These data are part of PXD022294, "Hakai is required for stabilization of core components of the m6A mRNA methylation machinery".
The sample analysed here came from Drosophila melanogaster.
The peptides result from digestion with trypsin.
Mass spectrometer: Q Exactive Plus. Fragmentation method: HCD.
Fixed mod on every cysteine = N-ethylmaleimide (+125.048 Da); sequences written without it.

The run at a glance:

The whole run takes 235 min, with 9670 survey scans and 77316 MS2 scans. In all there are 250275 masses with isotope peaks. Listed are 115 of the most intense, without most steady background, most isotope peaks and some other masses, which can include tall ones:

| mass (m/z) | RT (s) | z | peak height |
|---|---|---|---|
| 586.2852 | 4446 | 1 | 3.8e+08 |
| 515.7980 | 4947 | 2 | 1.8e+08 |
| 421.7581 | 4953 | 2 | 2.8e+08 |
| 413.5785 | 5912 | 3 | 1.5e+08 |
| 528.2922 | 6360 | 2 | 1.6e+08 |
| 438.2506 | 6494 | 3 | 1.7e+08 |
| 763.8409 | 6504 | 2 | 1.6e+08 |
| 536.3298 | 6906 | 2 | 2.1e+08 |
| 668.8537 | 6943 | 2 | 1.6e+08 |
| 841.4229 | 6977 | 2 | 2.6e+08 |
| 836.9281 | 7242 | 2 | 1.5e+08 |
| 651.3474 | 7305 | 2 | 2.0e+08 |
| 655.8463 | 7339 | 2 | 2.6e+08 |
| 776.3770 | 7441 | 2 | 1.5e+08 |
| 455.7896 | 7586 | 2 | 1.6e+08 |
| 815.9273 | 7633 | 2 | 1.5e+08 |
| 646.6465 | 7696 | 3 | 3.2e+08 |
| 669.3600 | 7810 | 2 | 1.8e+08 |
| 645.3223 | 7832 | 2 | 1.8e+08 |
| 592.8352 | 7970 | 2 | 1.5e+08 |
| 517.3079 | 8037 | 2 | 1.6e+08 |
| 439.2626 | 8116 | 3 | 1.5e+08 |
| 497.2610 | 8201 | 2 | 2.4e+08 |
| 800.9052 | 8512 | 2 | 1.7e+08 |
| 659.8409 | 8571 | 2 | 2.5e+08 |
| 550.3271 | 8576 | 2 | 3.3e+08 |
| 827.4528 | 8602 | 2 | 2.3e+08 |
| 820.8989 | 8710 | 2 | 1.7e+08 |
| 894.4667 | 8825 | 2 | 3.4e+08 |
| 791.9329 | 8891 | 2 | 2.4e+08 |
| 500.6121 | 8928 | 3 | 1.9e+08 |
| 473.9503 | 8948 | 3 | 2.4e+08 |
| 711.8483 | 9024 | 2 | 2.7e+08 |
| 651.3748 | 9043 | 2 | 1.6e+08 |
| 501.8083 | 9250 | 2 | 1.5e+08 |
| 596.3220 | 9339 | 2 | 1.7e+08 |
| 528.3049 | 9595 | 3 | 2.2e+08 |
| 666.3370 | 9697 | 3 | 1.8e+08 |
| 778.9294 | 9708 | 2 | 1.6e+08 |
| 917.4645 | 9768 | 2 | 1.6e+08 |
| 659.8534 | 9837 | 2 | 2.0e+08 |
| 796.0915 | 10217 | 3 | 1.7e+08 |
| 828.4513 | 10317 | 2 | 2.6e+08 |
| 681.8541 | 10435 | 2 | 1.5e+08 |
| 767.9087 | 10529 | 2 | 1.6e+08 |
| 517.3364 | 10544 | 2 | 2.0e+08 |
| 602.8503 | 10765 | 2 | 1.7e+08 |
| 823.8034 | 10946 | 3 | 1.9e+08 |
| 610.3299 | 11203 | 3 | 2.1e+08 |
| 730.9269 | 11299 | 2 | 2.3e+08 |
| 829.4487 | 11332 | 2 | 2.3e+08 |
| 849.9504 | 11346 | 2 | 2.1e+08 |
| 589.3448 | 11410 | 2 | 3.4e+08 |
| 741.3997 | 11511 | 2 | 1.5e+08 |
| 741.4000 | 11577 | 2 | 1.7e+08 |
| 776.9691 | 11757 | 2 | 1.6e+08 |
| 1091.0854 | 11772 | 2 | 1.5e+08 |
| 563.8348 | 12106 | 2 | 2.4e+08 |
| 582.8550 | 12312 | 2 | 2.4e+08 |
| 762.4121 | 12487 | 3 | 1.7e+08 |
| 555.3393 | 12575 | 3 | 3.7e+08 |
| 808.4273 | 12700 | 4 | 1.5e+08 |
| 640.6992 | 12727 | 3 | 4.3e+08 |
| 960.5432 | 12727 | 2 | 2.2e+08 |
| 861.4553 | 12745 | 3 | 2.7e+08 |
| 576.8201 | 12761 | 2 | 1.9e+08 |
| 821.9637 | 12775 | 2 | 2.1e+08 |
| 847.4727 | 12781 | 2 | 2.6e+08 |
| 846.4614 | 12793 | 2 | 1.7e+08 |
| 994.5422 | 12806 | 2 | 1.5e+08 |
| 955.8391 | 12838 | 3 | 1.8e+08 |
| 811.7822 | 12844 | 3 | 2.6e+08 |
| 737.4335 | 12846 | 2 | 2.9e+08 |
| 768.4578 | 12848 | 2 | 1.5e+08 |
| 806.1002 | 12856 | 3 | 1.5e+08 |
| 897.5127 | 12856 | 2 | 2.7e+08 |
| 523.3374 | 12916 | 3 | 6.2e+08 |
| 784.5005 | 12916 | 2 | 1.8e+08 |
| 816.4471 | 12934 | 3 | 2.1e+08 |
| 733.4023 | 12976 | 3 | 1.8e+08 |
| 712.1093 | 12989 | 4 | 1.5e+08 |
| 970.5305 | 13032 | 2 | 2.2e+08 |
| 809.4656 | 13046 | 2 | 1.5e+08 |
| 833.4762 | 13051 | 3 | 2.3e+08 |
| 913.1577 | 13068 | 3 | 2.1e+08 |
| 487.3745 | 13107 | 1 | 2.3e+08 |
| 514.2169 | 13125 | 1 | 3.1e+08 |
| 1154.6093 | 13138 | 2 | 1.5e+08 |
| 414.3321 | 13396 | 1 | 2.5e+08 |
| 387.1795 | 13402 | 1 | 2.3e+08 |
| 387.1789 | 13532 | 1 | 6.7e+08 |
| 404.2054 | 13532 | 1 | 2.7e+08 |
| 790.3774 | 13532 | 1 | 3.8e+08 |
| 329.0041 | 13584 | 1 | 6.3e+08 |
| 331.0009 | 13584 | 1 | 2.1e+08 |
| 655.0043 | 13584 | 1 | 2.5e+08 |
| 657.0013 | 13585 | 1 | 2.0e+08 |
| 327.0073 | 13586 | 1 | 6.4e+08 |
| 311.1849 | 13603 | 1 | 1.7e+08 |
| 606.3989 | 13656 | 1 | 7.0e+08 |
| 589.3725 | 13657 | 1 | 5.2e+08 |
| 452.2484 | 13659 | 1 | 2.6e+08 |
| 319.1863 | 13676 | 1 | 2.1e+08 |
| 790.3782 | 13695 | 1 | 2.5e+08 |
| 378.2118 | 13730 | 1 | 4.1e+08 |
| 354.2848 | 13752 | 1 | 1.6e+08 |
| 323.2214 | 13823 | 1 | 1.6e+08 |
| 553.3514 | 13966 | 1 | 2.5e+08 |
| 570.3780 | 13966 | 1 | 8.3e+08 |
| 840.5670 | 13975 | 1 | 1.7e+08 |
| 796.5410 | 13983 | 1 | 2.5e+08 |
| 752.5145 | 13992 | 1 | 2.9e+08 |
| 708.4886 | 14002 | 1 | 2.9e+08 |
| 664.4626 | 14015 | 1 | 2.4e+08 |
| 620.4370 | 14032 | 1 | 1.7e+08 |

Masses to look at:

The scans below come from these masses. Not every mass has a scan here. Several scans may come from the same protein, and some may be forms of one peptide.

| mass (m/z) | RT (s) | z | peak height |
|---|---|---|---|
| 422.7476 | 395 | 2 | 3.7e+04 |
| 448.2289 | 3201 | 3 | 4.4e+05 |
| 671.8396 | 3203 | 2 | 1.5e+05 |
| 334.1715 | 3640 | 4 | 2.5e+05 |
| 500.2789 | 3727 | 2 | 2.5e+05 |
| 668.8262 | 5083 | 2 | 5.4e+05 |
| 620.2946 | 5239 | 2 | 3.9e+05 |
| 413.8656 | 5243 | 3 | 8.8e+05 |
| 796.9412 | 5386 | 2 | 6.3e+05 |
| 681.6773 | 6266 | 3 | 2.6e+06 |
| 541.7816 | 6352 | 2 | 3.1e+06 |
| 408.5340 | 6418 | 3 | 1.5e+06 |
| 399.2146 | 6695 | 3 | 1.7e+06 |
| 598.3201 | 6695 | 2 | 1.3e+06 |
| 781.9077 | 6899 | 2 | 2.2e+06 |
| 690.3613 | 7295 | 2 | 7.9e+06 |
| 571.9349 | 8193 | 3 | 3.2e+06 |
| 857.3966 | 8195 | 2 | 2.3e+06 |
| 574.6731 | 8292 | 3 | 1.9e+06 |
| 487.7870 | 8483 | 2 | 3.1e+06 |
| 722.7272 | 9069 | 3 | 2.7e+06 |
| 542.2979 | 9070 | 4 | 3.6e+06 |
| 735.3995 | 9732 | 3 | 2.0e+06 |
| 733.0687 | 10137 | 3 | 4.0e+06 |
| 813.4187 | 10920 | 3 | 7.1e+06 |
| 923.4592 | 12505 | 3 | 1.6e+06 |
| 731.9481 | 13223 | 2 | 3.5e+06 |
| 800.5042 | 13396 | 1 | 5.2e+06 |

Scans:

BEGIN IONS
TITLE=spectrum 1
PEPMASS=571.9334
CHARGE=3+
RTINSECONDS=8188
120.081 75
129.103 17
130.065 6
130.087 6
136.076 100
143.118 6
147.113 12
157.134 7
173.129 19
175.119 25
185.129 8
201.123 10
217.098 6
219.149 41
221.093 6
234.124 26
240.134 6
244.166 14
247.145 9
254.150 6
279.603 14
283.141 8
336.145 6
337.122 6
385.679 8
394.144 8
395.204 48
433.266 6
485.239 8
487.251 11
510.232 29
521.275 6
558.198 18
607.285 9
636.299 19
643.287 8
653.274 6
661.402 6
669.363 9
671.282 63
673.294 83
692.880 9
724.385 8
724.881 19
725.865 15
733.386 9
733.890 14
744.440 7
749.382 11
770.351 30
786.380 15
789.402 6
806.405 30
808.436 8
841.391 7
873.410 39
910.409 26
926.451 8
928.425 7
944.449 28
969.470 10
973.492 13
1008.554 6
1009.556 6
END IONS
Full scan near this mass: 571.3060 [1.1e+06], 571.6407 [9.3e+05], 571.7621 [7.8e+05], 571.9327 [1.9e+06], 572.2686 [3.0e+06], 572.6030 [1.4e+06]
Match: HSM(ox)EGLVASLYDYGR (secure, 99%)
Protein: FI05267p (Dmel\CG4822, Q9VPJ7)
Peak annotations: 136.076 -> imm. Y; 173.129 -> internal SL-CO; 175.119 -> y1+; 201.123 -> internal SL; 221.093 -> internal YG; 279.603 -> b5++; 336.145 -> b6++; 385.679 -> b7++; 395.204 -> y3+; 510.232 -> y4+; 558.198 -> b5+; 607.285 -> b6-CH4SO+; 643.287 -> a6+; 653.274 -> b6-H2O+; 671.282 -> b6+; 673.294 -> y5+; 770.351 -> b7+; 786.380 -> y6+; 841.391 -> b8+; 873.410 -> y7+; 910.409 -> b9-H2O+; 928.425 -> b9+; 944.449 -> y8+

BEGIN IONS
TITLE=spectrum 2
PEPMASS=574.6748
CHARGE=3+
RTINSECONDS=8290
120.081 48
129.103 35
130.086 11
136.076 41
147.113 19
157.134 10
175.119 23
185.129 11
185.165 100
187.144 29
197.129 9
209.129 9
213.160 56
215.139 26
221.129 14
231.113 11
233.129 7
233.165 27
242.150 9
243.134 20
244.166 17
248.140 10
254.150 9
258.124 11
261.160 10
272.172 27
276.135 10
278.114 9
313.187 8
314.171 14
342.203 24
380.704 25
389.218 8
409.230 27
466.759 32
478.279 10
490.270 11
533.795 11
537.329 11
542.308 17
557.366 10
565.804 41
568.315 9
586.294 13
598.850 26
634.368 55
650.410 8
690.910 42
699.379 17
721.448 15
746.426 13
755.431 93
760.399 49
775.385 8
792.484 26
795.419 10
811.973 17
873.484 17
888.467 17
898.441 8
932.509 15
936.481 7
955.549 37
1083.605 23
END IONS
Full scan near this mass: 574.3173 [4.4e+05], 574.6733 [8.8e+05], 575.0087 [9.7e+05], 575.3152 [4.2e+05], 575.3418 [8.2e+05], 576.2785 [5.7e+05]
Match: VLEIALQYAALKHPR (secure, 99%)
Protein: Hexosyltransferase (Chpf, Q9VYH2)
Peak annotations: 136.076 -> imm. Y; 157.134 -> internal IA-CO; 175.119 -> y1+; 185.129 -> internal IA; 185.165 -> a2+; 213.160 -> b2+; 215.139 -> internal LE-CO; 242.150 -> internal LQ; 243.134 -> internal LE; 272.172 -> y2+; 313.187 -> internal ALQ; 314.171 -> internal EIA; 342.203 -> b3+; 409.230 -> y3+; 478.279 -> y8++; 533.795 -> y9-NH3++; 537.329 -> y4+; 542.308 -> y9++; 598.850 -> y10++; 634.368 -> y11++; 650.410 -> y5+; 690.910 -> y12++; 721.448 -> y6+; 746.426 -> y13-H2O++; 755.431 -> y13++; 792.484 -> y7+; 811.973 -> y14++; 955.549 -> y8+; 1083.605 -> y9+

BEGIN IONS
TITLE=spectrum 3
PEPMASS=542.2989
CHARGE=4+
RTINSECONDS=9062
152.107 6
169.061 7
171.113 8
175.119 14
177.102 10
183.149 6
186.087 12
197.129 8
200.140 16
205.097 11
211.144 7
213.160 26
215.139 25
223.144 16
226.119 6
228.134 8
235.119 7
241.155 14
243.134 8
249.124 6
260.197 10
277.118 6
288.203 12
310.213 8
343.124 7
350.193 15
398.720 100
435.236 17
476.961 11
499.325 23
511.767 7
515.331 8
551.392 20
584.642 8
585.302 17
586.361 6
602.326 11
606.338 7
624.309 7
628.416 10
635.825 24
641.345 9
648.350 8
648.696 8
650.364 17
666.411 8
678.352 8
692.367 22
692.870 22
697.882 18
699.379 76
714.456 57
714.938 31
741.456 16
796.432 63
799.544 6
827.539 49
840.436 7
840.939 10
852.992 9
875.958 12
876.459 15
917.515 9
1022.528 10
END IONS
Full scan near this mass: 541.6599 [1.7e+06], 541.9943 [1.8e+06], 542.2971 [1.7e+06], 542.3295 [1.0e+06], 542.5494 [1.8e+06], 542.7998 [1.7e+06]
Match: FGQEFEPHLNLINKPLAAK (probable, 90%)
Protein: Hexosyltransferase (Chpf, Q9VYH2)
Peak annotations: 177.102 -> a2+; 200.140 -> y2-H2O+; 205.097 -> b2+; 476.961 -> y13+++; 499.325 -> y5+; 666.411 -> y12++; 714.938 -> y13++; 741.456 -> y7+; 852.992 -> y15++; 917.515 -> y16++
Likely also present: KPVLIYLPPNAELR (3+), giving 175.119 -> y1+; 288.203 -> y2+; 551.392 -> b5+; 602.326 -> y5+; 699.379 -> y6+; 714.456 -> b6+; 796.432 -> y7+; 827.539 -> b7+

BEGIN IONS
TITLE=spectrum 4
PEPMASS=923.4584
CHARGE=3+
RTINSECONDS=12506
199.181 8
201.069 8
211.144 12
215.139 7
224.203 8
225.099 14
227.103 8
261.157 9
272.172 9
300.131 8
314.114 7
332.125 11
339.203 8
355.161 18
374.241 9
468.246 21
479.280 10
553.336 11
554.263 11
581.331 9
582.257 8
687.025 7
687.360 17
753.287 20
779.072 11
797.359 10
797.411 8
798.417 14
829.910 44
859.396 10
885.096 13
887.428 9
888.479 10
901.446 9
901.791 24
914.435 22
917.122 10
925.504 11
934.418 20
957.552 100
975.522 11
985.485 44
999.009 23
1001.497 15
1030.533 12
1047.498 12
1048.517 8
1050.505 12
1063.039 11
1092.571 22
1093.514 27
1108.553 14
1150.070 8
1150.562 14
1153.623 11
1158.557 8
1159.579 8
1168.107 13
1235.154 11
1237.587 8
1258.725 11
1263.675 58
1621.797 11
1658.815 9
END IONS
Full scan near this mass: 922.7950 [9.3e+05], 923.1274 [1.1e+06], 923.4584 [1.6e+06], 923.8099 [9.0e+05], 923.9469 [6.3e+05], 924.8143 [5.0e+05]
Match: LPEQLSEPVDPQSWLLHASM(ox)YGPR isolated at M+2 (probable, 90%)
Protein: Hexosyltransferase (Chpf, Q9VYH2)
Peak annotations: 211.144 -> b2+; 272.172 -> y2+; 355.161 -> internal PEQ; 468.246 -> b4+; 553.336 -> a5+; 581.331 -> b5+; 797.359 -> y7+; 797.411 -> b7+; 798.417 -> b7+ isotope; 829.910 -> y14++; 885.096 -> y23+++; 887.428 -> y15++; 917.122 -> p-NH3+++; 934.418 -> y8+; 975.522 -> b9-H2O+; 985.485 -> b17++; 1047.498 -> y9+; 1093.514 -> y19++; 1108.553 -> b10+; 1150.070 -> y20++; 1150.562 -> y20++ isotope; 1658.815 -> y14+

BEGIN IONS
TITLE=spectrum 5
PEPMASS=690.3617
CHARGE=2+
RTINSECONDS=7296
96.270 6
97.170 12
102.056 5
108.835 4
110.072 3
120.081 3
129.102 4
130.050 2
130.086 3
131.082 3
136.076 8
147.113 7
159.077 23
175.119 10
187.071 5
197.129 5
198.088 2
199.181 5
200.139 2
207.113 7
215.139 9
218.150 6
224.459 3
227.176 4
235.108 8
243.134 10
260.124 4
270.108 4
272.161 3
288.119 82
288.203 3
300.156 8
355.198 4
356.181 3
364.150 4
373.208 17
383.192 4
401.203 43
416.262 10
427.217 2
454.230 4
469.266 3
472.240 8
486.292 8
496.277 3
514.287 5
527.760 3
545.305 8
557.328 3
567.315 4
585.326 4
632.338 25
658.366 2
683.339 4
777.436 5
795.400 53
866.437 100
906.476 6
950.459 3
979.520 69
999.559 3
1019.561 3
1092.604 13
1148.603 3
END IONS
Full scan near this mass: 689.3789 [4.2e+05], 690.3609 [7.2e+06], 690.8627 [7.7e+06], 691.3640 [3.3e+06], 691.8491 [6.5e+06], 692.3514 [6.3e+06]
Match: TGEIIAYSEGAIR (secure, 99%)
Protein: ER membrane protein complex subunit 6 (EMC6, Q9VBZ8)
Peak annotations: 102.056 -> imm. E; 131.082 -> a2+; 136.076 -> imm. Y; 159.077 -> b2+; 175.119 -> y1+; 187.071 -> internal GE; 199.181 -> internal II-CO; 207.113 -> internal AY-CO; 215.139 -> internal EI-CO; 227.176 -> internal II; 235.108 -> internal AY; 243.134 -> internal EI; 260.124 -> a3+; 270.108 -> b3-H2O+; 288.119 -> b3+; 288.203 -> y2+; 300.156 -> internal GEI; 373.208 -> a4+; 383.192 -> b4-H2O+; 401.203 -> b4+; 416.262 -> y4+; 486.292 -> a5+; 496.277 -> b5-H2O+; 514.287 -> b5+; 545.305 -> y5+; 557.328 -> a6+; 567.315 -> b6-H2O+; 585.326 -> b6+; 632.338 -> y6+; 795.400 -> y7+; 866.437 -> y8+; 979.520 -> y9+; 1092.604 -> y10+

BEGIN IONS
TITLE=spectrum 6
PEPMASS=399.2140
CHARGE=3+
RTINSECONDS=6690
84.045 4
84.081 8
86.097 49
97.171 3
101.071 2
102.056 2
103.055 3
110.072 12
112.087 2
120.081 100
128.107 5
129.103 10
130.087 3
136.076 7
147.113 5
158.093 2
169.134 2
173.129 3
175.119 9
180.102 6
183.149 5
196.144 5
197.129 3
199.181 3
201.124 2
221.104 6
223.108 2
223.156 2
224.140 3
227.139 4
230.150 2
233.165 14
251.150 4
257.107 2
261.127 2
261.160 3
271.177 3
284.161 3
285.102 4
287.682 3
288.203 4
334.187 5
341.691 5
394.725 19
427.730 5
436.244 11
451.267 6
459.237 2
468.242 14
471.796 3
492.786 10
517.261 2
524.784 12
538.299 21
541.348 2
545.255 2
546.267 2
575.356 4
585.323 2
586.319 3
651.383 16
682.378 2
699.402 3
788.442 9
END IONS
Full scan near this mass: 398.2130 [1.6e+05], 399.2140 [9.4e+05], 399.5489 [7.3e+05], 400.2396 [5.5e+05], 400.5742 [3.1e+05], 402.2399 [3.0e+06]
Match: FLM(ox)HLSYLR (secure, 99%)
Protein: FI05267p (Dmel\CG4822, Q9VPJ7)
Peak annotations: 86.097 -> imm. L/I; 110.072 -> imm. H; 112.087 -> imm. R-NH3; 120.081 -> imm. F; 136.076 -> imm. Y; 158.093 -> y1-NH3+; 173.129 -> internal LS-CO; 175.119 -> y1+; 201.124 -> internal LS; 223.156 -> internal HL-CO; 233.165 -> a2+; 251.150 -> internal HL; 257.107 -> internal M(ox)H-CO; 261.127 -> internal LM(ox); 261.160 -> b2+; 271.177 -> y2-NH3+; 285.102 -> internal M(ox)H; 288.203 -> y2+; 394.725 -> y6++; 436.244 -> y7-CH4SO++; 451.267 -> y3+; 459.237 -> y7-H2O++; 468.242 -> y7++; 492.786 -> y8-CH4SO++; 517.261 -> a4+; 524.784 -> y8++; 538.299 -> y4+; 545.255 -> b4+; 651.383 -> y5+; 788.442 -> y6+

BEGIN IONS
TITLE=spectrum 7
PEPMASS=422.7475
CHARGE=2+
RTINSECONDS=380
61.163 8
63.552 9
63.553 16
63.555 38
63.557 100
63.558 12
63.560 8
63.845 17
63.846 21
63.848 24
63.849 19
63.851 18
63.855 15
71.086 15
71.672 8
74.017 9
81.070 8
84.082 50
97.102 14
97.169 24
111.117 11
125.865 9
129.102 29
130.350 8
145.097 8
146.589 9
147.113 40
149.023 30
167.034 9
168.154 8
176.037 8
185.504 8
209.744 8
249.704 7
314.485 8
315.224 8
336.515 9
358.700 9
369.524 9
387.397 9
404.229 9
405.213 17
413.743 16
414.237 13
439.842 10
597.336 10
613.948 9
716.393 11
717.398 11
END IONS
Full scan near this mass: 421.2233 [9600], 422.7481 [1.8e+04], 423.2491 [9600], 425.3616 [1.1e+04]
Match: no peptide assigned

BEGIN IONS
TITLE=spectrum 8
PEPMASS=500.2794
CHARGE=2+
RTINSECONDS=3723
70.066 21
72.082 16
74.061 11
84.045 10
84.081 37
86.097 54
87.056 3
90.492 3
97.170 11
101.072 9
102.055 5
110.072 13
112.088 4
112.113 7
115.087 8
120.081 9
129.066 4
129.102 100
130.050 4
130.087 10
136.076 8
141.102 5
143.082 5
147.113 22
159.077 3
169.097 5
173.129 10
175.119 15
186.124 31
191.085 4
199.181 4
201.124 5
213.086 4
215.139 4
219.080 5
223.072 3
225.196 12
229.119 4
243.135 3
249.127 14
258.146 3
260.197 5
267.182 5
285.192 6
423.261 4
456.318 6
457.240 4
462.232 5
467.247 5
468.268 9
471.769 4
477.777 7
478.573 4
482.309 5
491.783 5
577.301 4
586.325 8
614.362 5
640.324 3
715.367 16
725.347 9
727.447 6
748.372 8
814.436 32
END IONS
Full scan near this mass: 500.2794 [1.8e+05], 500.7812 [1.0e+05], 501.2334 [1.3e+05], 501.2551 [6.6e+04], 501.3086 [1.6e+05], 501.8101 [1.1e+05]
Match: GKVEYYLK (probable, 95%)
Protein: Heterochromatin protein 1 (Su(var)205, P05205)
Peak annotations: 72.082 -> imm. V; 84.045 -> imm. E-H2O; 84.081 -> imm. K-NH3; 86.097 -> imm. L/I; 102.055 -> imm. E; 129.102 -> y1-H2O+; 130.087 -> y1-NH3+; 136.076 -> imm. Y; 147.113 -> y1+; 169.097 -> b2-NH3+; 186.124 -> b2+; 260.197 -> y2+; 267.182 -> b3-H2O+; 285.192 -> b3+; 423.261 -> y3+; 471.769 -> y7++; 577.301 -> b5+; 586.325 -> y4+; 715.367 -> y5+; 814.436 -> y6+

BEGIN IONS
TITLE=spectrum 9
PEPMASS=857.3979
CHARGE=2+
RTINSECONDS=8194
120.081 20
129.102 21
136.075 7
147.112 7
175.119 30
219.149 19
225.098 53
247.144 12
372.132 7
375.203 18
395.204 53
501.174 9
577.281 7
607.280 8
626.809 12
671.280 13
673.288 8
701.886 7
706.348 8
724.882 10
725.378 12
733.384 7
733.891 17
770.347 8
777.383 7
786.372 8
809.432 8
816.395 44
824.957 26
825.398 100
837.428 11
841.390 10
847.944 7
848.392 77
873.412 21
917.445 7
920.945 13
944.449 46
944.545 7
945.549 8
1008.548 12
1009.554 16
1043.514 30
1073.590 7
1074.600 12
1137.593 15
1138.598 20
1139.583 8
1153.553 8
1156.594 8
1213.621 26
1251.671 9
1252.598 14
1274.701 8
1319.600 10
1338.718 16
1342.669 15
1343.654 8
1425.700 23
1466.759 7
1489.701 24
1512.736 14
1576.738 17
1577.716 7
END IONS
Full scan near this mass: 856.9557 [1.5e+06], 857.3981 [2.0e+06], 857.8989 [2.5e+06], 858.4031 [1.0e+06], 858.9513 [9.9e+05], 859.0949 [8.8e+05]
Same neutral mass as scan 1, at another charge and at about the same time. The peaks in common include scan 1's b7+, b8+, y1+, y3+, y5+, y6+, y7+ and y8+.
Match: HSM(ox)EGLVASLYDYGR (secure, 99%)
Protein: FI05267p (Dmel\CG4822, Q9VPJ7)
Peak annotations: 136.075 -> imm. Y; 175.119 -> y1+; 225.098 -> b2+; 372.132 -> b3+; 395.204 -> y3+; 501.174 -> b4+; 607.280 -> b6-CH4SO+; 671.280 -> b6+; 673.288 -> y5+; 706.348 -> b7-CH4SO+; 770.347 -> b7+; 786.372 -> y6+; 825.398 -> p-CH4SO++; 841.390 -> b8+; 848.392 -> p-H2O++; 873.412 -> y7+; 944.449 -> y8+; 1043.514 -> y9+; 1138.598 -> y10-H2O+; 1139.583 -> y10-NH3+; 1156.594 -> y10+; 1213.621 -> y11+; 1319.600 -> b12+; 1342.669 -> y12+; 1425.700 -> y13-CH4SO+; 1489.701 -> y13+; 1512.736 -> y14-CH4SO+; 1576.738 -> y14+

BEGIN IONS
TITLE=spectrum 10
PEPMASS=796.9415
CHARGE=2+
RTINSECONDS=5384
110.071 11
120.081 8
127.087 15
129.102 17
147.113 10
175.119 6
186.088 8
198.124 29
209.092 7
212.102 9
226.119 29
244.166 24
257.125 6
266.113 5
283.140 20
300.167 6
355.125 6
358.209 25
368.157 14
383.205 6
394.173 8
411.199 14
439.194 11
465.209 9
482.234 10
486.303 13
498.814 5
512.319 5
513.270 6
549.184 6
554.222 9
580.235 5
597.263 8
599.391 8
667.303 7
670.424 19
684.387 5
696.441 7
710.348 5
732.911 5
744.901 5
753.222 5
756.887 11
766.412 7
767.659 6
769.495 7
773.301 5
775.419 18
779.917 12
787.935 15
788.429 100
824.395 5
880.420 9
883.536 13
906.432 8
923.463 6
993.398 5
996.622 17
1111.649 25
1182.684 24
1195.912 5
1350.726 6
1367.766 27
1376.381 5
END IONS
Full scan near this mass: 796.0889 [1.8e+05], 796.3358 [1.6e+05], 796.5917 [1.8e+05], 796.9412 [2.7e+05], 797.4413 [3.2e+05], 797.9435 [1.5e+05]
Match: unidentified

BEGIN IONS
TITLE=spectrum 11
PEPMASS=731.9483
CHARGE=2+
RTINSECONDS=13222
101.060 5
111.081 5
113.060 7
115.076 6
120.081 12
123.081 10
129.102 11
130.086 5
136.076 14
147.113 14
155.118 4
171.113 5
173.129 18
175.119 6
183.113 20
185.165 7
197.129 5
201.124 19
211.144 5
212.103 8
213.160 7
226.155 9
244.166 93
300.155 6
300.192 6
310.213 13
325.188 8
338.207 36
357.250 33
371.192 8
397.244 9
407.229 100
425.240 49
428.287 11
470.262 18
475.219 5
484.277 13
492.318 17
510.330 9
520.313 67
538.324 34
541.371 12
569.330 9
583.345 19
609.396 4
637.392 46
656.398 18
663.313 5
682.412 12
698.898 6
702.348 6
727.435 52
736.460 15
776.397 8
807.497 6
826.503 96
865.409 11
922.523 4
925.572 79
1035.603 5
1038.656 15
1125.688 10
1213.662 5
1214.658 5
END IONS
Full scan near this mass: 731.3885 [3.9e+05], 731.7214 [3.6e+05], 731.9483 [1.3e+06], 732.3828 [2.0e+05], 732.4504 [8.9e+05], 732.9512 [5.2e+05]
Match: (pyro)-QLLSLVVADLALPK (secure, 99%)
Protein: Hexosyltransferase (Chpf, Q9VYH2)
Peak annotations: 129.102 -> y1-H2O+; 130.086 -> y1-NH3+; 147.113 -> y1+; 171.113 -> internal VA; 173.129 -> internal LS-CO; 183.113 -> internal LS-H2O; 185.165 -> internal LV-CO; 197.129 -> a2+; 201.124 -> internal LS; 211.144 -> internal LP; 213.160 -> internal LV; 226.155 -> y2-H2O+; 244.166 -> y2+; 300.155 -> internal ADL; 300.192 -> internal SLV; 310.213 -> a3+; 338.207 -> b3+; 357.250 -> y3+; 371.192 -> internal ADLA; 397.244 -> a4+; 407.229 -> b4-H2O+; 425.240 -> b4+; 428.287 -> y4+; 510.330 -> a5+; 520.313 -> b5-H2O+; 538.324 -> b5+; 541.371 -> y5+; 609.396 -> a6+; 637.392 -> b6+; 656.398 -> y6+; 727.435 -> y7+; 736.460 -> b7+; 807.497 -> b8+; 826.503 -> y8+; 922.523 -> b9+; 925.572 -> y9+; 1035.603 -> b10+; 1038.656 -> y10+; 1125.688 -> y11+

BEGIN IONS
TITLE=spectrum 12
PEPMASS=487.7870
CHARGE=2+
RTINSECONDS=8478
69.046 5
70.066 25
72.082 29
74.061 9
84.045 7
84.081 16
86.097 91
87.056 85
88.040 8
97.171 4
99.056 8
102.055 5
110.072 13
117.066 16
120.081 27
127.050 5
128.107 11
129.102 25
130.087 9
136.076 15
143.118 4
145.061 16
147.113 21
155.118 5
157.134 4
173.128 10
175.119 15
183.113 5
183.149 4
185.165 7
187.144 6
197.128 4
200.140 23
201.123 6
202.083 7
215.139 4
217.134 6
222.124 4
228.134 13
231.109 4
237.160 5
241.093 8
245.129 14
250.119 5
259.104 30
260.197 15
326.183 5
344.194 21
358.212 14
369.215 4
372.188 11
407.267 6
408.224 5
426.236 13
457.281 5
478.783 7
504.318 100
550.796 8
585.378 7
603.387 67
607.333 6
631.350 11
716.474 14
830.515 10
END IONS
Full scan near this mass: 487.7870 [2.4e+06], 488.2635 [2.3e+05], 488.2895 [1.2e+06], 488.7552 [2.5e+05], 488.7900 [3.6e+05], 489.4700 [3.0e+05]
Match: GSNIVPFLK (secure, 99%)
Protein: FI05267p (Dmel\CG4822, Q9VPJ7)
Peak annotations: 70.066 -> imm. P; 72.082 -> imm. V; 84.081 -> imm. K-NH3; 86.097 -> imm. L/I; 87.056 -> imm. N; 117.066 -> a2+; 120.081 -> imm. F; 127.050 -> b2-H2O+; 129.102 -> y1-H2O+; 130.087 -> y1-NH3+; 145.061 -> b2+; 147.113 -> y1+; 197.128 -> internal VP; 200.140 -> internal NI-CO; 202.083 -> internal SN; 217.134 -> internal PF-CO; 228.134 -> internal NI; 231.109 -> a3+; 241.093 -> b3-H2O+; 245.129 -> internal PF; 259.104 -> b3+; 260.197 -> y2+; 344.194 -> a4+; 358.212 -> internal PFL; 372.188 -> b4+; 407.267 -> y3+; 457.281 -> internal IVPF; 478.783 -> p-H2O++; 504.318 -> y4+; 603.387 -> y5+; 716.474 -> y6+; 830.515 -> y7+

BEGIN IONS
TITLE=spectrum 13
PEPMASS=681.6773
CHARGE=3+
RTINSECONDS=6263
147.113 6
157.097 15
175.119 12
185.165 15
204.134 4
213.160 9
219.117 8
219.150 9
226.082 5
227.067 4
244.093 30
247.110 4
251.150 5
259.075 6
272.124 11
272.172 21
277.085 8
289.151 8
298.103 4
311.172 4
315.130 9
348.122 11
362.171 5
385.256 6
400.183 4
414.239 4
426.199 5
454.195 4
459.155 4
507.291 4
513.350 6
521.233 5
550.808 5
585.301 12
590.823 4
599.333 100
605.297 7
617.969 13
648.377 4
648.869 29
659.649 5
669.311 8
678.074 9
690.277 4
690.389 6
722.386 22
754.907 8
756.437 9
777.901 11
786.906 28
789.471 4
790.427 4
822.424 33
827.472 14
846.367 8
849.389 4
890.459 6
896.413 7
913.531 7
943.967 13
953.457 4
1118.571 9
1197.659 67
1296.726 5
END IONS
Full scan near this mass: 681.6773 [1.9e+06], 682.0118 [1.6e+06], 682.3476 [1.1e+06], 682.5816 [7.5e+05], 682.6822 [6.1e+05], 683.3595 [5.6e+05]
Match: GVDQAEM(ox)VPSSVANEKIPR (secure, 99%)
Protein: Heterochromatin protein 1 (Su(var)205, P05205)
Peak annotations: 157.097 -> b2+; 175.119 -> y1+; 219.117 -> internal M(ox)V-CO; 244.093 -> internal DQ; 247.110 -> internal M(ox)V; 259.075 -> internal EM(ox)-H2O; 272.124 -> b3+; 272.172 -> y2+; 277.085 -> internal EM(ox); 315.130 -> internal DQA; 348.122 -> internal AEM(ox); 385.256 -> y3+; 400.183 -> b4+; 414.239 -> y7++; 454.195 -> b5-NH3+; 507.291 -> y9++; 513.350 -> y4+; 550.808 -> y10++; 590.823 -> y11-NH3++; 599.333 -> y11++; 648.869 -> y12++; 690.389 -> y13-CH4SO++; 722.386 -> y13++; 754.907 -> y14-CH4SO++; 756.437 -> y6+; 777.901 -> y14-H2O++; 786.906 -> y14++; 790.427 -> y15-CH4SO++; 822.424 -> y15++; 827.472 -> y7+; 846.367 -> b8+; 943.967 -> y17++; 1197.659 -> y11+; 1296.726 -> y12+

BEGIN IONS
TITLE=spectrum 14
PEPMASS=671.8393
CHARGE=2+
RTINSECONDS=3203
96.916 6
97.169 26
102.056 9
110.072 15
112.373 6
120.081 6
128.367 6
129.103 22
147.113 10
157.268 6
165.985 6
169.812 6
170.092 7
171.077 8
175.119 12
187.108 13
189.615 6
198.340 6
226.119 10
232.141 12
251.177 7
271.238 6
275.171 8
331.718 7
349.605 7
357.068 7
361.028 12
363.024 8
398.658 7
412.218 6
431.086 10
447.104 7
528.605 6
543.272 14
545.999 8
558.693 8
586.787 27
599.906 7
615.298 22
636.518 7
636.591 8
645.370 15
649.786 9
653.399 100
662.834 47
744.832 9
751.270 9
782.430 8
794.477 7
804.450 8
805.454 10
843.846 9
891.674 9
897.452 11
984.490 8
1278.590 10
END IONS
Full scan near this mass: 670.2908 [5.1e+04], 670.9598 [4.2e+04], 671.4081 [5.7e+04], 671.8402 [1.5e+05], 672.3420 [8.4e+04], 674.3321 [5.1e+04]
Match: IGSTSDHSVNIGR (secure, 99%)
Protein: Hexosyltransferase (Chpf, Q9VYH2)
Peak annotations: 110.072 -> imm. H; 175.119 -> y1+; 232.141 -> y2+; 543.272 -> y10++; 586.787 -> y11++; 615.298 -> y12++; 645.370 -> y6+; 662.834 -> p-H2O++; 782.430 -> y7+; 897.452 -> y8+; 984.490 -> y9+

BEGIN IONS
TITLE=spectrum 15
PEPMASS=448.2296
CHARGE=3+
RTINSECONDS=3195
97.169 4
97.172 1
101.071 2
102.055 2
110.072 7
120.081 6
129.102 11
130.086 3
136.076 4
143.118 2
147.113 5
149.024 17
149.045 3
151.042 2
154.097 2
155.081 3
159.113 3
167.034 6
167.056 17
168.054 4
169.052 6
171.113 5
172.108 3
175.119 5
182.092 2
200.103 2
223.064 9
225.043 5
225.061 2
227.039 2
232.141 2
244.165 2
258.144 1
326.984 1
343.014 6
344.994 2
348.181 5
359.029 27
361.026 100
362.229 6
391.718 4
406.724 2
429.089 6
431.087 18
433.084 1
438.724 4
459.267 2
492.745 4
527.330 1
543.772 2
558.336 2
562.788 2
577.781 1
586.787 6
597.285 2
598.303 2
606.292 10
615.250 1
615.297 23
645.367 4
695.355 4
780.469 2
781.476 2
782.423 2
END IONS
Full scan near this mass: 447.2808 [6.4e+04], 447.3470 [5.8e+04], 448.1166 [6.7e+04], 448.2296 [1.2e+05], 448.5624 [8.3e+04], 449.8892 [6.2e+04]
Same neutral mass as scan 14, at another charge and at about the same time. Shared peaks include that scan's y1+, y2+, y6+, y7+, y11++ and y12++.
Match: IGSTSDHSVNIGR (secure, 99%)
Protein: Hexosyltransferase (Chpf, Q9VYH2)
Peak annotations: 110.072 -> imm. H; 143.118 -> a2+; 171.113 -> b2+; 175.119 -> y1+; 232.141 -> y2+; 258.144 -> b3+; 391.718 -> y7++; 459.267 -> y4+; 492.745 -> y9++; 558.336 -> y5+; 577.781 -> y11-H2O++; 586.787 -> y11++; 606.292 -> y12-H2O++; 615.297 -> y12++; 645.367 -> y6+; 782.423 -> y7+

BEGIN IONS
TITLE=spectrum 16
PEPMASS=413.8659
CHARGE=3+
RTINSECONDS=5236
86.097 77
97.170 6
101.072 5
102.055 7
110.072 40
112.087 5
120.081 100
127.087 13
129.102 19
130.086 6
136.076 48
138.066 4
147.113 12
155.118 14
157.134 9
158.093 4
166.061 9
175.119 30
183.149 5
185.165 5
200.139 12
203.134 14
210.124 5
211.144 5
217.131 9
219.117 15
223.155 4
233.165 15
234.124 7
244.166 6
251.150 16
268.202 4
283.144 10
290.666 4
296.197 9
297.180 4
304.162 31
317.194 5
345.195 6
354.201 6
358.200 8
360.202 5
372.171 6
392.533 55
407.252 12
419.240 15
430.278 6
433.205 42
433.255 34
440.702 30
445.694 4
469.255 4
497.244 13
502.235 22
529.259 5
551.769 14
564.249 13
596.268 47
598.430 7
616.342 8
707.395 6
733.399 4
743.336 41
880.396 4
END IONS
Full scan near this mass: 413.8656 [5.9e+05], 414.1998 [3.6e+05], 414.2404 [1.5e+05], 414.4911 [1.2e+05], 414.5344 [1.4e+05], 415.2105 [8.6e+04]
Match: M(ox)VIHFYEER (secure, 99%)
Protein: Heterochromatin protein 1 (Su(var)205, P05205)
Peak annotations: 86.097 -> imm. L/I; 102.055 -> imm. E; 110.072 -> imm. H; 112.087 -> imm. R-NH3; 120.081 -> imm. F; 136.076 -> imm. Y; 158.093 -> y1-NH3+; 175.119 -> y1+; 219.117 -> a2+; 223.155 -> internal IH-CO; 251.150 -> internal IH; 296.197 -> b3-CH4SO+; 304.162 -> y2+; 372.171 -> y5++; 392.533 -> p-CH4SO+++; 433.205 -> y3+; 433.255 -> b4-CH4SO+; 440.702 -> y6++; 596.268 -> y4+; 743.336 -> y5+; 880.396 -> y6+

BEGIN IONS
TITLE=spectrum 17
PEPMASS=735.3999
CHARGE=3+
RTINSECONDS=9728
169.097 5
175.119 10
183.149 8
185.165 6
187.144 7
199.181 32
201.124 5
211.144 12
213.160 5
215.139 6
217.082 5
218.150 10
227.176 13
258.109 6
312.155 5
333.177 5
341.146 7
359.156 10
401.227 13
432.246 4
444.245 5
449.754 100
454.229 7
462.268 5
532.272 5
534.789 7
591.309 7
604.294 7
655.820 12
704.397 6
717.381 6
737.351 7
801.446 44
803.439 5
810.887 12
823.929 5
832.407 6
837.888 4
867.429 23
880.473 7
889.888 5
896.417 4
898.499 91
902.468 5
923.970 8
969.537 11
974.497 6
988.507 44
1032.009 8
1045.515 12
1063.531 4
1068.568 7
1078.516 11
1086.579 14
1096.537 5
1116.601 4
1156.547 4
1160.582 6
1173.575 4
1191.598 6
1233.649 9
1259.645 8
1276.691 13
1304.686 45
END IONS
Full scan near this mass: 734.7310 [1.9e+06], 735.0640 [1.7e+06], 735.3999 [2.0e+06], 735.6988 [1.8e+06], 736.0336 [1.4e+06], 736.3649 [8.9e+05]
Match: unidentified
Seems to contain ions of: AADTILFYHQGGVDIGDVDAK (3+), giving 218.150 -> y2+; 258.109 -> b3+; 333.177 -> y3+; 359.156 -> b4+; 432.246 -> y4+; 604.294 -> y6+; 717.381 -> y7+; 832.407 -> y8+; 1045.515 -> y11+; 1173.575 -> y12+

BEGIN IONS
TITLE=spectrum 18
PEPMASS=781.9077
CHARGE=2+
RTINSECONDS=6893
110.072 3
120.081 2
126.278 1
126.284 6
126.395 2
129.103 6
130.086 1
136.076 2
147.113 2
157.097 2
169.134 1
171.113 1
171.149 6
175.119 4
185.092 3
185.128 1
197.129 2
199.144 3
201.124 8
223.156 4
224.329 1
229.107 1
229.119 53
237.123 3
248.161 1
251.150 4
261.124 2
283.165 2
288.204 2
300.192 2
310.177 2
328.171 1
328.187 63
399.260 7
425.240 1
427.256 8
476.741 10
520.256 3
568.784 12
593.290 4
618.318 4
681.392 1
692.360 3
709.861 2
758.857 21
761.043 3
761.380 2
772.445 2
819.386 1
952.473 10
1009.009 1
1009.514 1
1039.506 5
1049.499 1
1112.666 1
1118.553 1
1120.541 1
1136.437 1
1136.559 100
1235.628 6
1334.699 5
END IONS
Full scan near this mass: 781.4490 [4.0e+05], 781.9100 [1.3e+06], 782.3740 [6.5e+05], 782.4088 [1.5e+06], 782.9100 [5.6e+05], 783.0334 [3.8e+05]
Match: VEVVPSPYVTESTR (secure, 99%)
Protein: Hexosyltransferase (Chpf, Q9VYH2)
Peak annotations: 136.076 -> imm. Y; 157.097 -> internal PS-CO; 169.134 -> internal VP-CO; 171.149 -> internal VV-CO; 175.119 -> y1+; 185.092 -> internal PS; 197.129 -> internal VP; 199.144 -> internal VV; 201.124 -> a2+; 229.119 -> b2+; 261.124 -> internal PY; 300.192 -> a3+; 310.177 -> b3-H2O+; 328.187 -> b3+; 399.260 -> a4+; 425.240 -> internal EVVP; 427.256 -> b4+; 476.741 -> y8++; 520.256 -> y9++; 568.784 -> y10++; 593.290 -> y5+; 618.318 -> y11++; 692.360 -> y6+; 952.473 -> y8+; 1039.506 -> y9+; 1118.553 -> y10-H2O+; 1136.559 -> y10+; 1235.628 -> y11+; 1334.699 -> y12+

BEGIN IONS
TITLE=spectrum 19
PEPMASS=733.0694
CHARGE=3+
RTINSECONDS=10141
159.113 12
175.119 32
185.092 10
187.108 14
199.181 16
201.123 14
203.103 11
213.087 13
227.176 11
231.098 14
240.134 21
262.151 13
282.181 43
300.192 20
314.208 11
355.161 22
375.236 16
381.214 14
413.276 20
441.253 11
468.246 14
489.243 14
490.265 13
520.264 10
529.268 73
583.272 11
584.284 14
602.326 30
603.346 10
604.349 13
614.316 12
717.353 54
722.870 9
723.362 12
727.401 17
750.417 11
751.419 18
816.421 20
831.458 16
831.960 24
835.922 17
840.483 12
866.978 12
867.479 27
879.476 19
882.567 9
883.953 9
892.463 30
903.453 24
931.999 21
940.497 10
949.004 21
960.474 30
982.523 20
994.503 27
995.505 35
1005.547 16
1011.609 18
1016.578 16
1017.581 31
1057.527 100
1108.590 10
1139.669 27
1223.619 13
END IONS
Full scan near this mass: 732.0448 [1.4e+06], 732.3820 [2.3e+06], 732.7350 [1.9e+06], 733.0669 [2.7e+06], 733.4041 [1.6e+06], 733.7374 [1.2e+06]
Match: none found

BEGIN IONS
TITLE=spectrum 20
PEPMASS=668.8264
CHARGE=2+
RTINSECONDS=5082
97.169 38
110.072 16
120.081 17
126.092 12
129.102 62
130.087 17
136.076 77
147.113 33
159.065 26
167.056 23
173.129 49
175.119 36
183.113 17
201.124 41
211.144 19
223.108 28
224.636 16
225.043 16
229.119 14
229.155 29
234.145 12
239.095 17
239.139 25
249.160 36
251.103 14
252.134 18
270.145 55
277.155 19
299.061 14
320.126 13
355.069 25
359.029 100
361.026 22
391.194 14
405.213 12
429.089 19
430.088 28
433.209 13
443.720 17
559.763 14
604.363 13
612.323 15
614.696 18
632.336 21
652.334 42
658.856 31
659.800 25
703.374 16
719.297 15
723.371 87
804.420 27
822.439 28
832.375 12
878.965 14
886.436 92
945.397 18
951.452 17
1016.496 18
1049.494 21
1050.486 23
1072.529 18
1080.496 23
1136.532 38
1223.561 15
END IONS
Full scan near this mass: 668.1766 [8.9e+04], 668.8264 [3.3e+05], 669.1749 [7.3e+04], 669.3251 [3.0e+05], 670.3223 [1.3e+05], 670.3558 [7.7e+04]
Match: LSSYYAAM(ox)VTSK (secure, 99%)
Protein: FI05267p (Dmel\CG4822, Q9VPJ7)
Peak annotations: 129.102 -> y1-H2O+; 130.087 -> y1-NH3+; 136.076 -> imm. Y; 147.113 -> y1+; 173.129 -> a2+; 183.113 -> b2-H2O+; 201.124 -> b2+; 234.145 -> y2+; 270.145 -> b3-H2O+; 433.209 -> b4-H2O+; 443.720 -> y8++; 559.763 -> y10-H2O++; 652.334 -> y6+; 723.371 -> y7+; 822.439 -> y8-CH4SO+; 886.436 -> y8+; 1049.494 -> y9+; 1072.529 -> y10-CH4SO+; 1136.532 -> y10+; 1223.561 -> y11+

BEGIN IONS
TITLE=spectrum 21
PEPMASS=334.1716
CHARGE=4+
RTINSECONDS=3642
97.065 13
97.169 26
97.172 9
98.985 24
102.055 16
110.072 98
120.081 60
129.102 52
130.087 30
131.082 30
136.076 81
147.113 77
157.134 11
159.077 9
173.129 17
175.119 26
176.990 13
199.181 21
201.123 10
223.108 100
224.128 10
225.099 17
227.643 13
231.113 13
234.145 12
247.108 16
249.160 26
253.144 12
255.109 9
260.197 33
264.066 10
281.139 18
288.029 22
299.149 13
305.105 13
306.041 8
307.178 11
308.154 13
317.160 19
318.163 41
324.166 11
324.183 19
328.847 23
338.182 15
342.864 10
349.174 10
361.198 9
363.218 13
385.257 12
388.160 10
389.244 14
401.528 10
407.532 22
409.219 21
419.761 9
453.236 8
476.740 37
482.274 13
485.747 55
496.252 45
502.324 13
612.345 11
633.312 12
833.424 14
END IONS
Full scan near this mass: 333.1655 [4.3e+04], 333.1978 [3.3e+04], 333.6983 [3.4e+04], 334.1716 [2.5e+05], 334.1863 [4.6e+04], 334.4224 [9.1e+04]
Match: LSYHSLHSAYR (secure, 99%)
Protein: Hexosyltransferase (Chpf, Q9VYH2)
Peak annotations: 110.072 -> imm. H; 136.076 -> imm. Y; 173.129 -> a2+; 175.119 -> y1+; 201.123 -> b2+; 308.154 -> y5-H2O++; 317.160 -> y5++; 324.166 -> y8+++; 338.182 -> y2+; 388.160 -> internal SYH; 407.532 -> y10+++; 409.219 -> y3+; 476.740 -> y8-H2O++; 485.747 -> y8++; 496.252 -> y4+; 633.312 -> y5+; 833.424 -> y7+

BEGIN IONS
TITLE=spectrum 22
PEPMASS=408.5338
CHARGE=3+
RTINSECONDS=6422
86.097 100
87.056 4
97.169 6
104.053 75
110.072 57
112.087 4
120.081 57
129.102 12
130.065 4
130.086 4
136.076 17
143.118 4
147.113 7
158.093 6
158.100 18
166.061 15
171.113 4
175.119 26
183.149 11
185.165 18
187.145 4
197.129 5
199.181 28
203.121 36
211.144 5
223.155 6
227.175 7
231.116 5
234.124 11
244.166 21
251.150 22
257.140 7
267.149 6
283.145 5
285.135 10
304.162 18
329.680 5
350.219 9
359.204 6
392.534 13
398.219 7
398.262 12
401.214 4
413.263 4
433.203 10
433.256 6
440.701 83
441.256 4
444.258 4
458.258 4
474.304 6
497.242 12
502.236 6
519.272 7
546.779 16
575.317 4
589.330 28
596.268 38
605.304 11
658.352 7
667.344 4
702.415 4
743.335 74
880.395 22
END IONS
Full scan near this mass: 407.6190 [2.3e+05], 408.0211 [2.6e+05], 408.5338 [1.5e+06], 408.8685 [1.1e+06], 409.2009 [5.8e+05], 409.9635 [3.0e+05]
Compared with scan 16, this peptide measures about 16.00 Da lighter. Shared peaks include that scan's y1+, y2+, y3+, y4+, y5+, y6+ and y6++.
Match: MVIHFYEER (secure, 99%)
Protein: Heterochromatin protein 1 (Su(var)205, P05205)
Peak annotations: 86.097 -> imm. L/I; 104.053 -> imm. M; 110.072 -> imm. H; 112.087 -> imm. R-NH3; 120.081 -> imm. F; 136.076 -> imm. Y; 158.093 -> y1-NH3+; 175.119 -> y1+; 203.121 -> a2+; 223.155 -> internal IH-CO; 231.116 -> b2+; 251.150 -> internal IH; 257.140 -> internal HF-CO; 285.135 -> internal HF; 304.162 -> y2+; 350.219 -> internal VIH; 398.219 -> internal IHF; 433.203 -> y3+; 440.701 -> y6++; 497.242 -> y7++; 546.779 -> y8++; 596.268 -> y4+; 743.335 -> y5+; 880.395 -> y6+

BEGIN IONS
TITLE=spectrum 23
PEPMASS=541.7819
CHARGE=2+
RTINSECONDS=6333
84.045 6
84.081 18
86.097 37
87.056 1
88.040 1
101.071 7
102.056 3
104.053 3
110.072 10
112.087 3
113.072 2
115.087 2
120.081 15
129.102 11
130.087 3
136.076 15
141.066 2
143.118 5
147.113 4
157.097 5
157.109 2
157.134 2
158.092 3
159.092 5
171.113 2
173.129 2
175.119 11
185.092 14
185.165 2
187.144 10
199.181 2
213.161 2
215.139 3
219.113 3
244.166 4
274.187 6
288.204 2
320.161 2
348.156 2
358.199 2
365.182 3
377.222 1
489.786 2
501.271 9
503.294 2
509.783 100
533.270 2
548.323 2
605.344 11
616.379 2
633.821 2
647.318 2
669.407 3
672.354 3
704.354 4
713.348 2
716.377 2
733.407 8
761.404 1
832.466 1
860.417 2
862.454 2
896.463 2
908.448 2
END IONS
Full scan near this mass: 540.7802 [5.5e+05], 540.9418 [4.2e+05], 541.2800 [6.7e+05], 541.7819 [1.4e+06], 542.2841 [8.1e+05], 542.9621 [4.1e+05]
Match: not identified

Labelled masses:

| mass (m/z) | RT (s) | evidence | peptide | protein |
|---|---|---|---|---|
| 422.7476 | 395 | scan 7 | not assigned | - |
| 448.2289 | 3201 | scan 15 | IGSTSDHSVNIGR | Chpf |
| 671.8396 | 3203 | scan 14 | IGSTSDHSVNIGR | Chpf |
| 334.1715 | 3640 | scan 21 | LSYHSLHSAYR | Chpf |
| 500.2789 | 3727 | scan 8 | GKVEYYLK | Su(var)205 |
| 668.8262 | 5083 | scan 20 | LSSYYAAM(ox)VTSK | FI05267p (Q9VPJ7) |
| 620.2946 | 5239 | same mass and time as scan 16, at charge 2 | M(ox)VIHFYEER | Su(var)205 |
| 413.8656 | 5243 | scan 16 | M(ox)VIHFYEER | Su(var)205 |
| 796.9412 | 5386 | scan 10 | not assigned | - |
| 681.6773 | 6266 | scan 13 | GVDQAEM(ox)VPSSVANEKIPR | Su(var)205 |
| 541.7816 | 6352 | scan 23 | not assigned | - |
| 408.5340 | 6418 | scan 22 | MVIHFYEER | Su(var)205 |
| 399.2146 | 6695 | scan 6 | FLM(ox)HLSYLR | FI05267p (Q9VPJ7) |
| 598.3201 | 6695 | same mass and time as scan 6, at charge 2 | FLM(ox)HLSYLR | FI05267p (Q9VPJ7) |
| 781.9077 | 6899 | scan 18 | VEVVPSPYVTESTR | Chpf |
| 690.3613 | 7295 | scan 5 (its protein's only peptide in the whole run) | TGEIIAYSEGAIR | EMC6 (rests on one peptide) |
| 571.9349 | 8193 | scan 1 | HSM(ox)EGLVASLYDYGR | FI05267p (Q9VPJ7) |
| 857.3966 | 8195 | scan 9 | HSM(ox)EGLVASLYDYGR | FI05267p (Q9VPJ7) |
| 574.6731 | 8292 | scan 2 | VLEIALQYAALKHPR | Chpf |
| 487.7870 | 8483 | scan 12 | GSNIVPFLK | FI05267p (Q9VPJ7) |
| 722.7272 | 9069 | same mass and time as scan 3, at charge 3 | FGQEFEPHLNLINKPLAAK | Chpf |
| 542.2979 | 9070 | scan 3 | FGQEFEPHLNLINKPLAAK | Chpf |
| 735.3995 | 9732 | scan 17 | not assigned | - |
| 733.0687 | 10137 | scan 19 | not assigned | - |
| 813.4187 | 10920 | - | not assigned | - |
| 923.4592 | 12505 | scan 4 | LPEQLSEPVDPQSWLLHASM(ox)YGPR isolated at M+2 | Chpf |
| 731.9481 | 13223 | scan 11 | (pyro)-QLLSLVVADLALPK | Chpf |
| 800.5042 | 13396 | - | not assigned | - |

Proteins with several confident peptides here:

- Scans 1, 6, 9, 12 and 20: 4 peptides of FI05267p (Dmel\CG4822, Q9VPJ7). These scans cover residues 278-286, 468-479 and 570-593 of its 677 residues.
- Scans 2, 3, 4, 11, 14, 15, 18 and 21: 7 peptides of Hexosyltransferase (Chpf, Q9VYH2). These scans cover residues 50-68, 261-273, 427-452, 492-505 and 587-624 of its 819 residues.
- Scans 8, 13, 16 and 22: 3 peptides of Heterochromatin protein 1 (Su(var)205, P05205). These scans cover residues 37-44 and 170-197 of its 206 residues.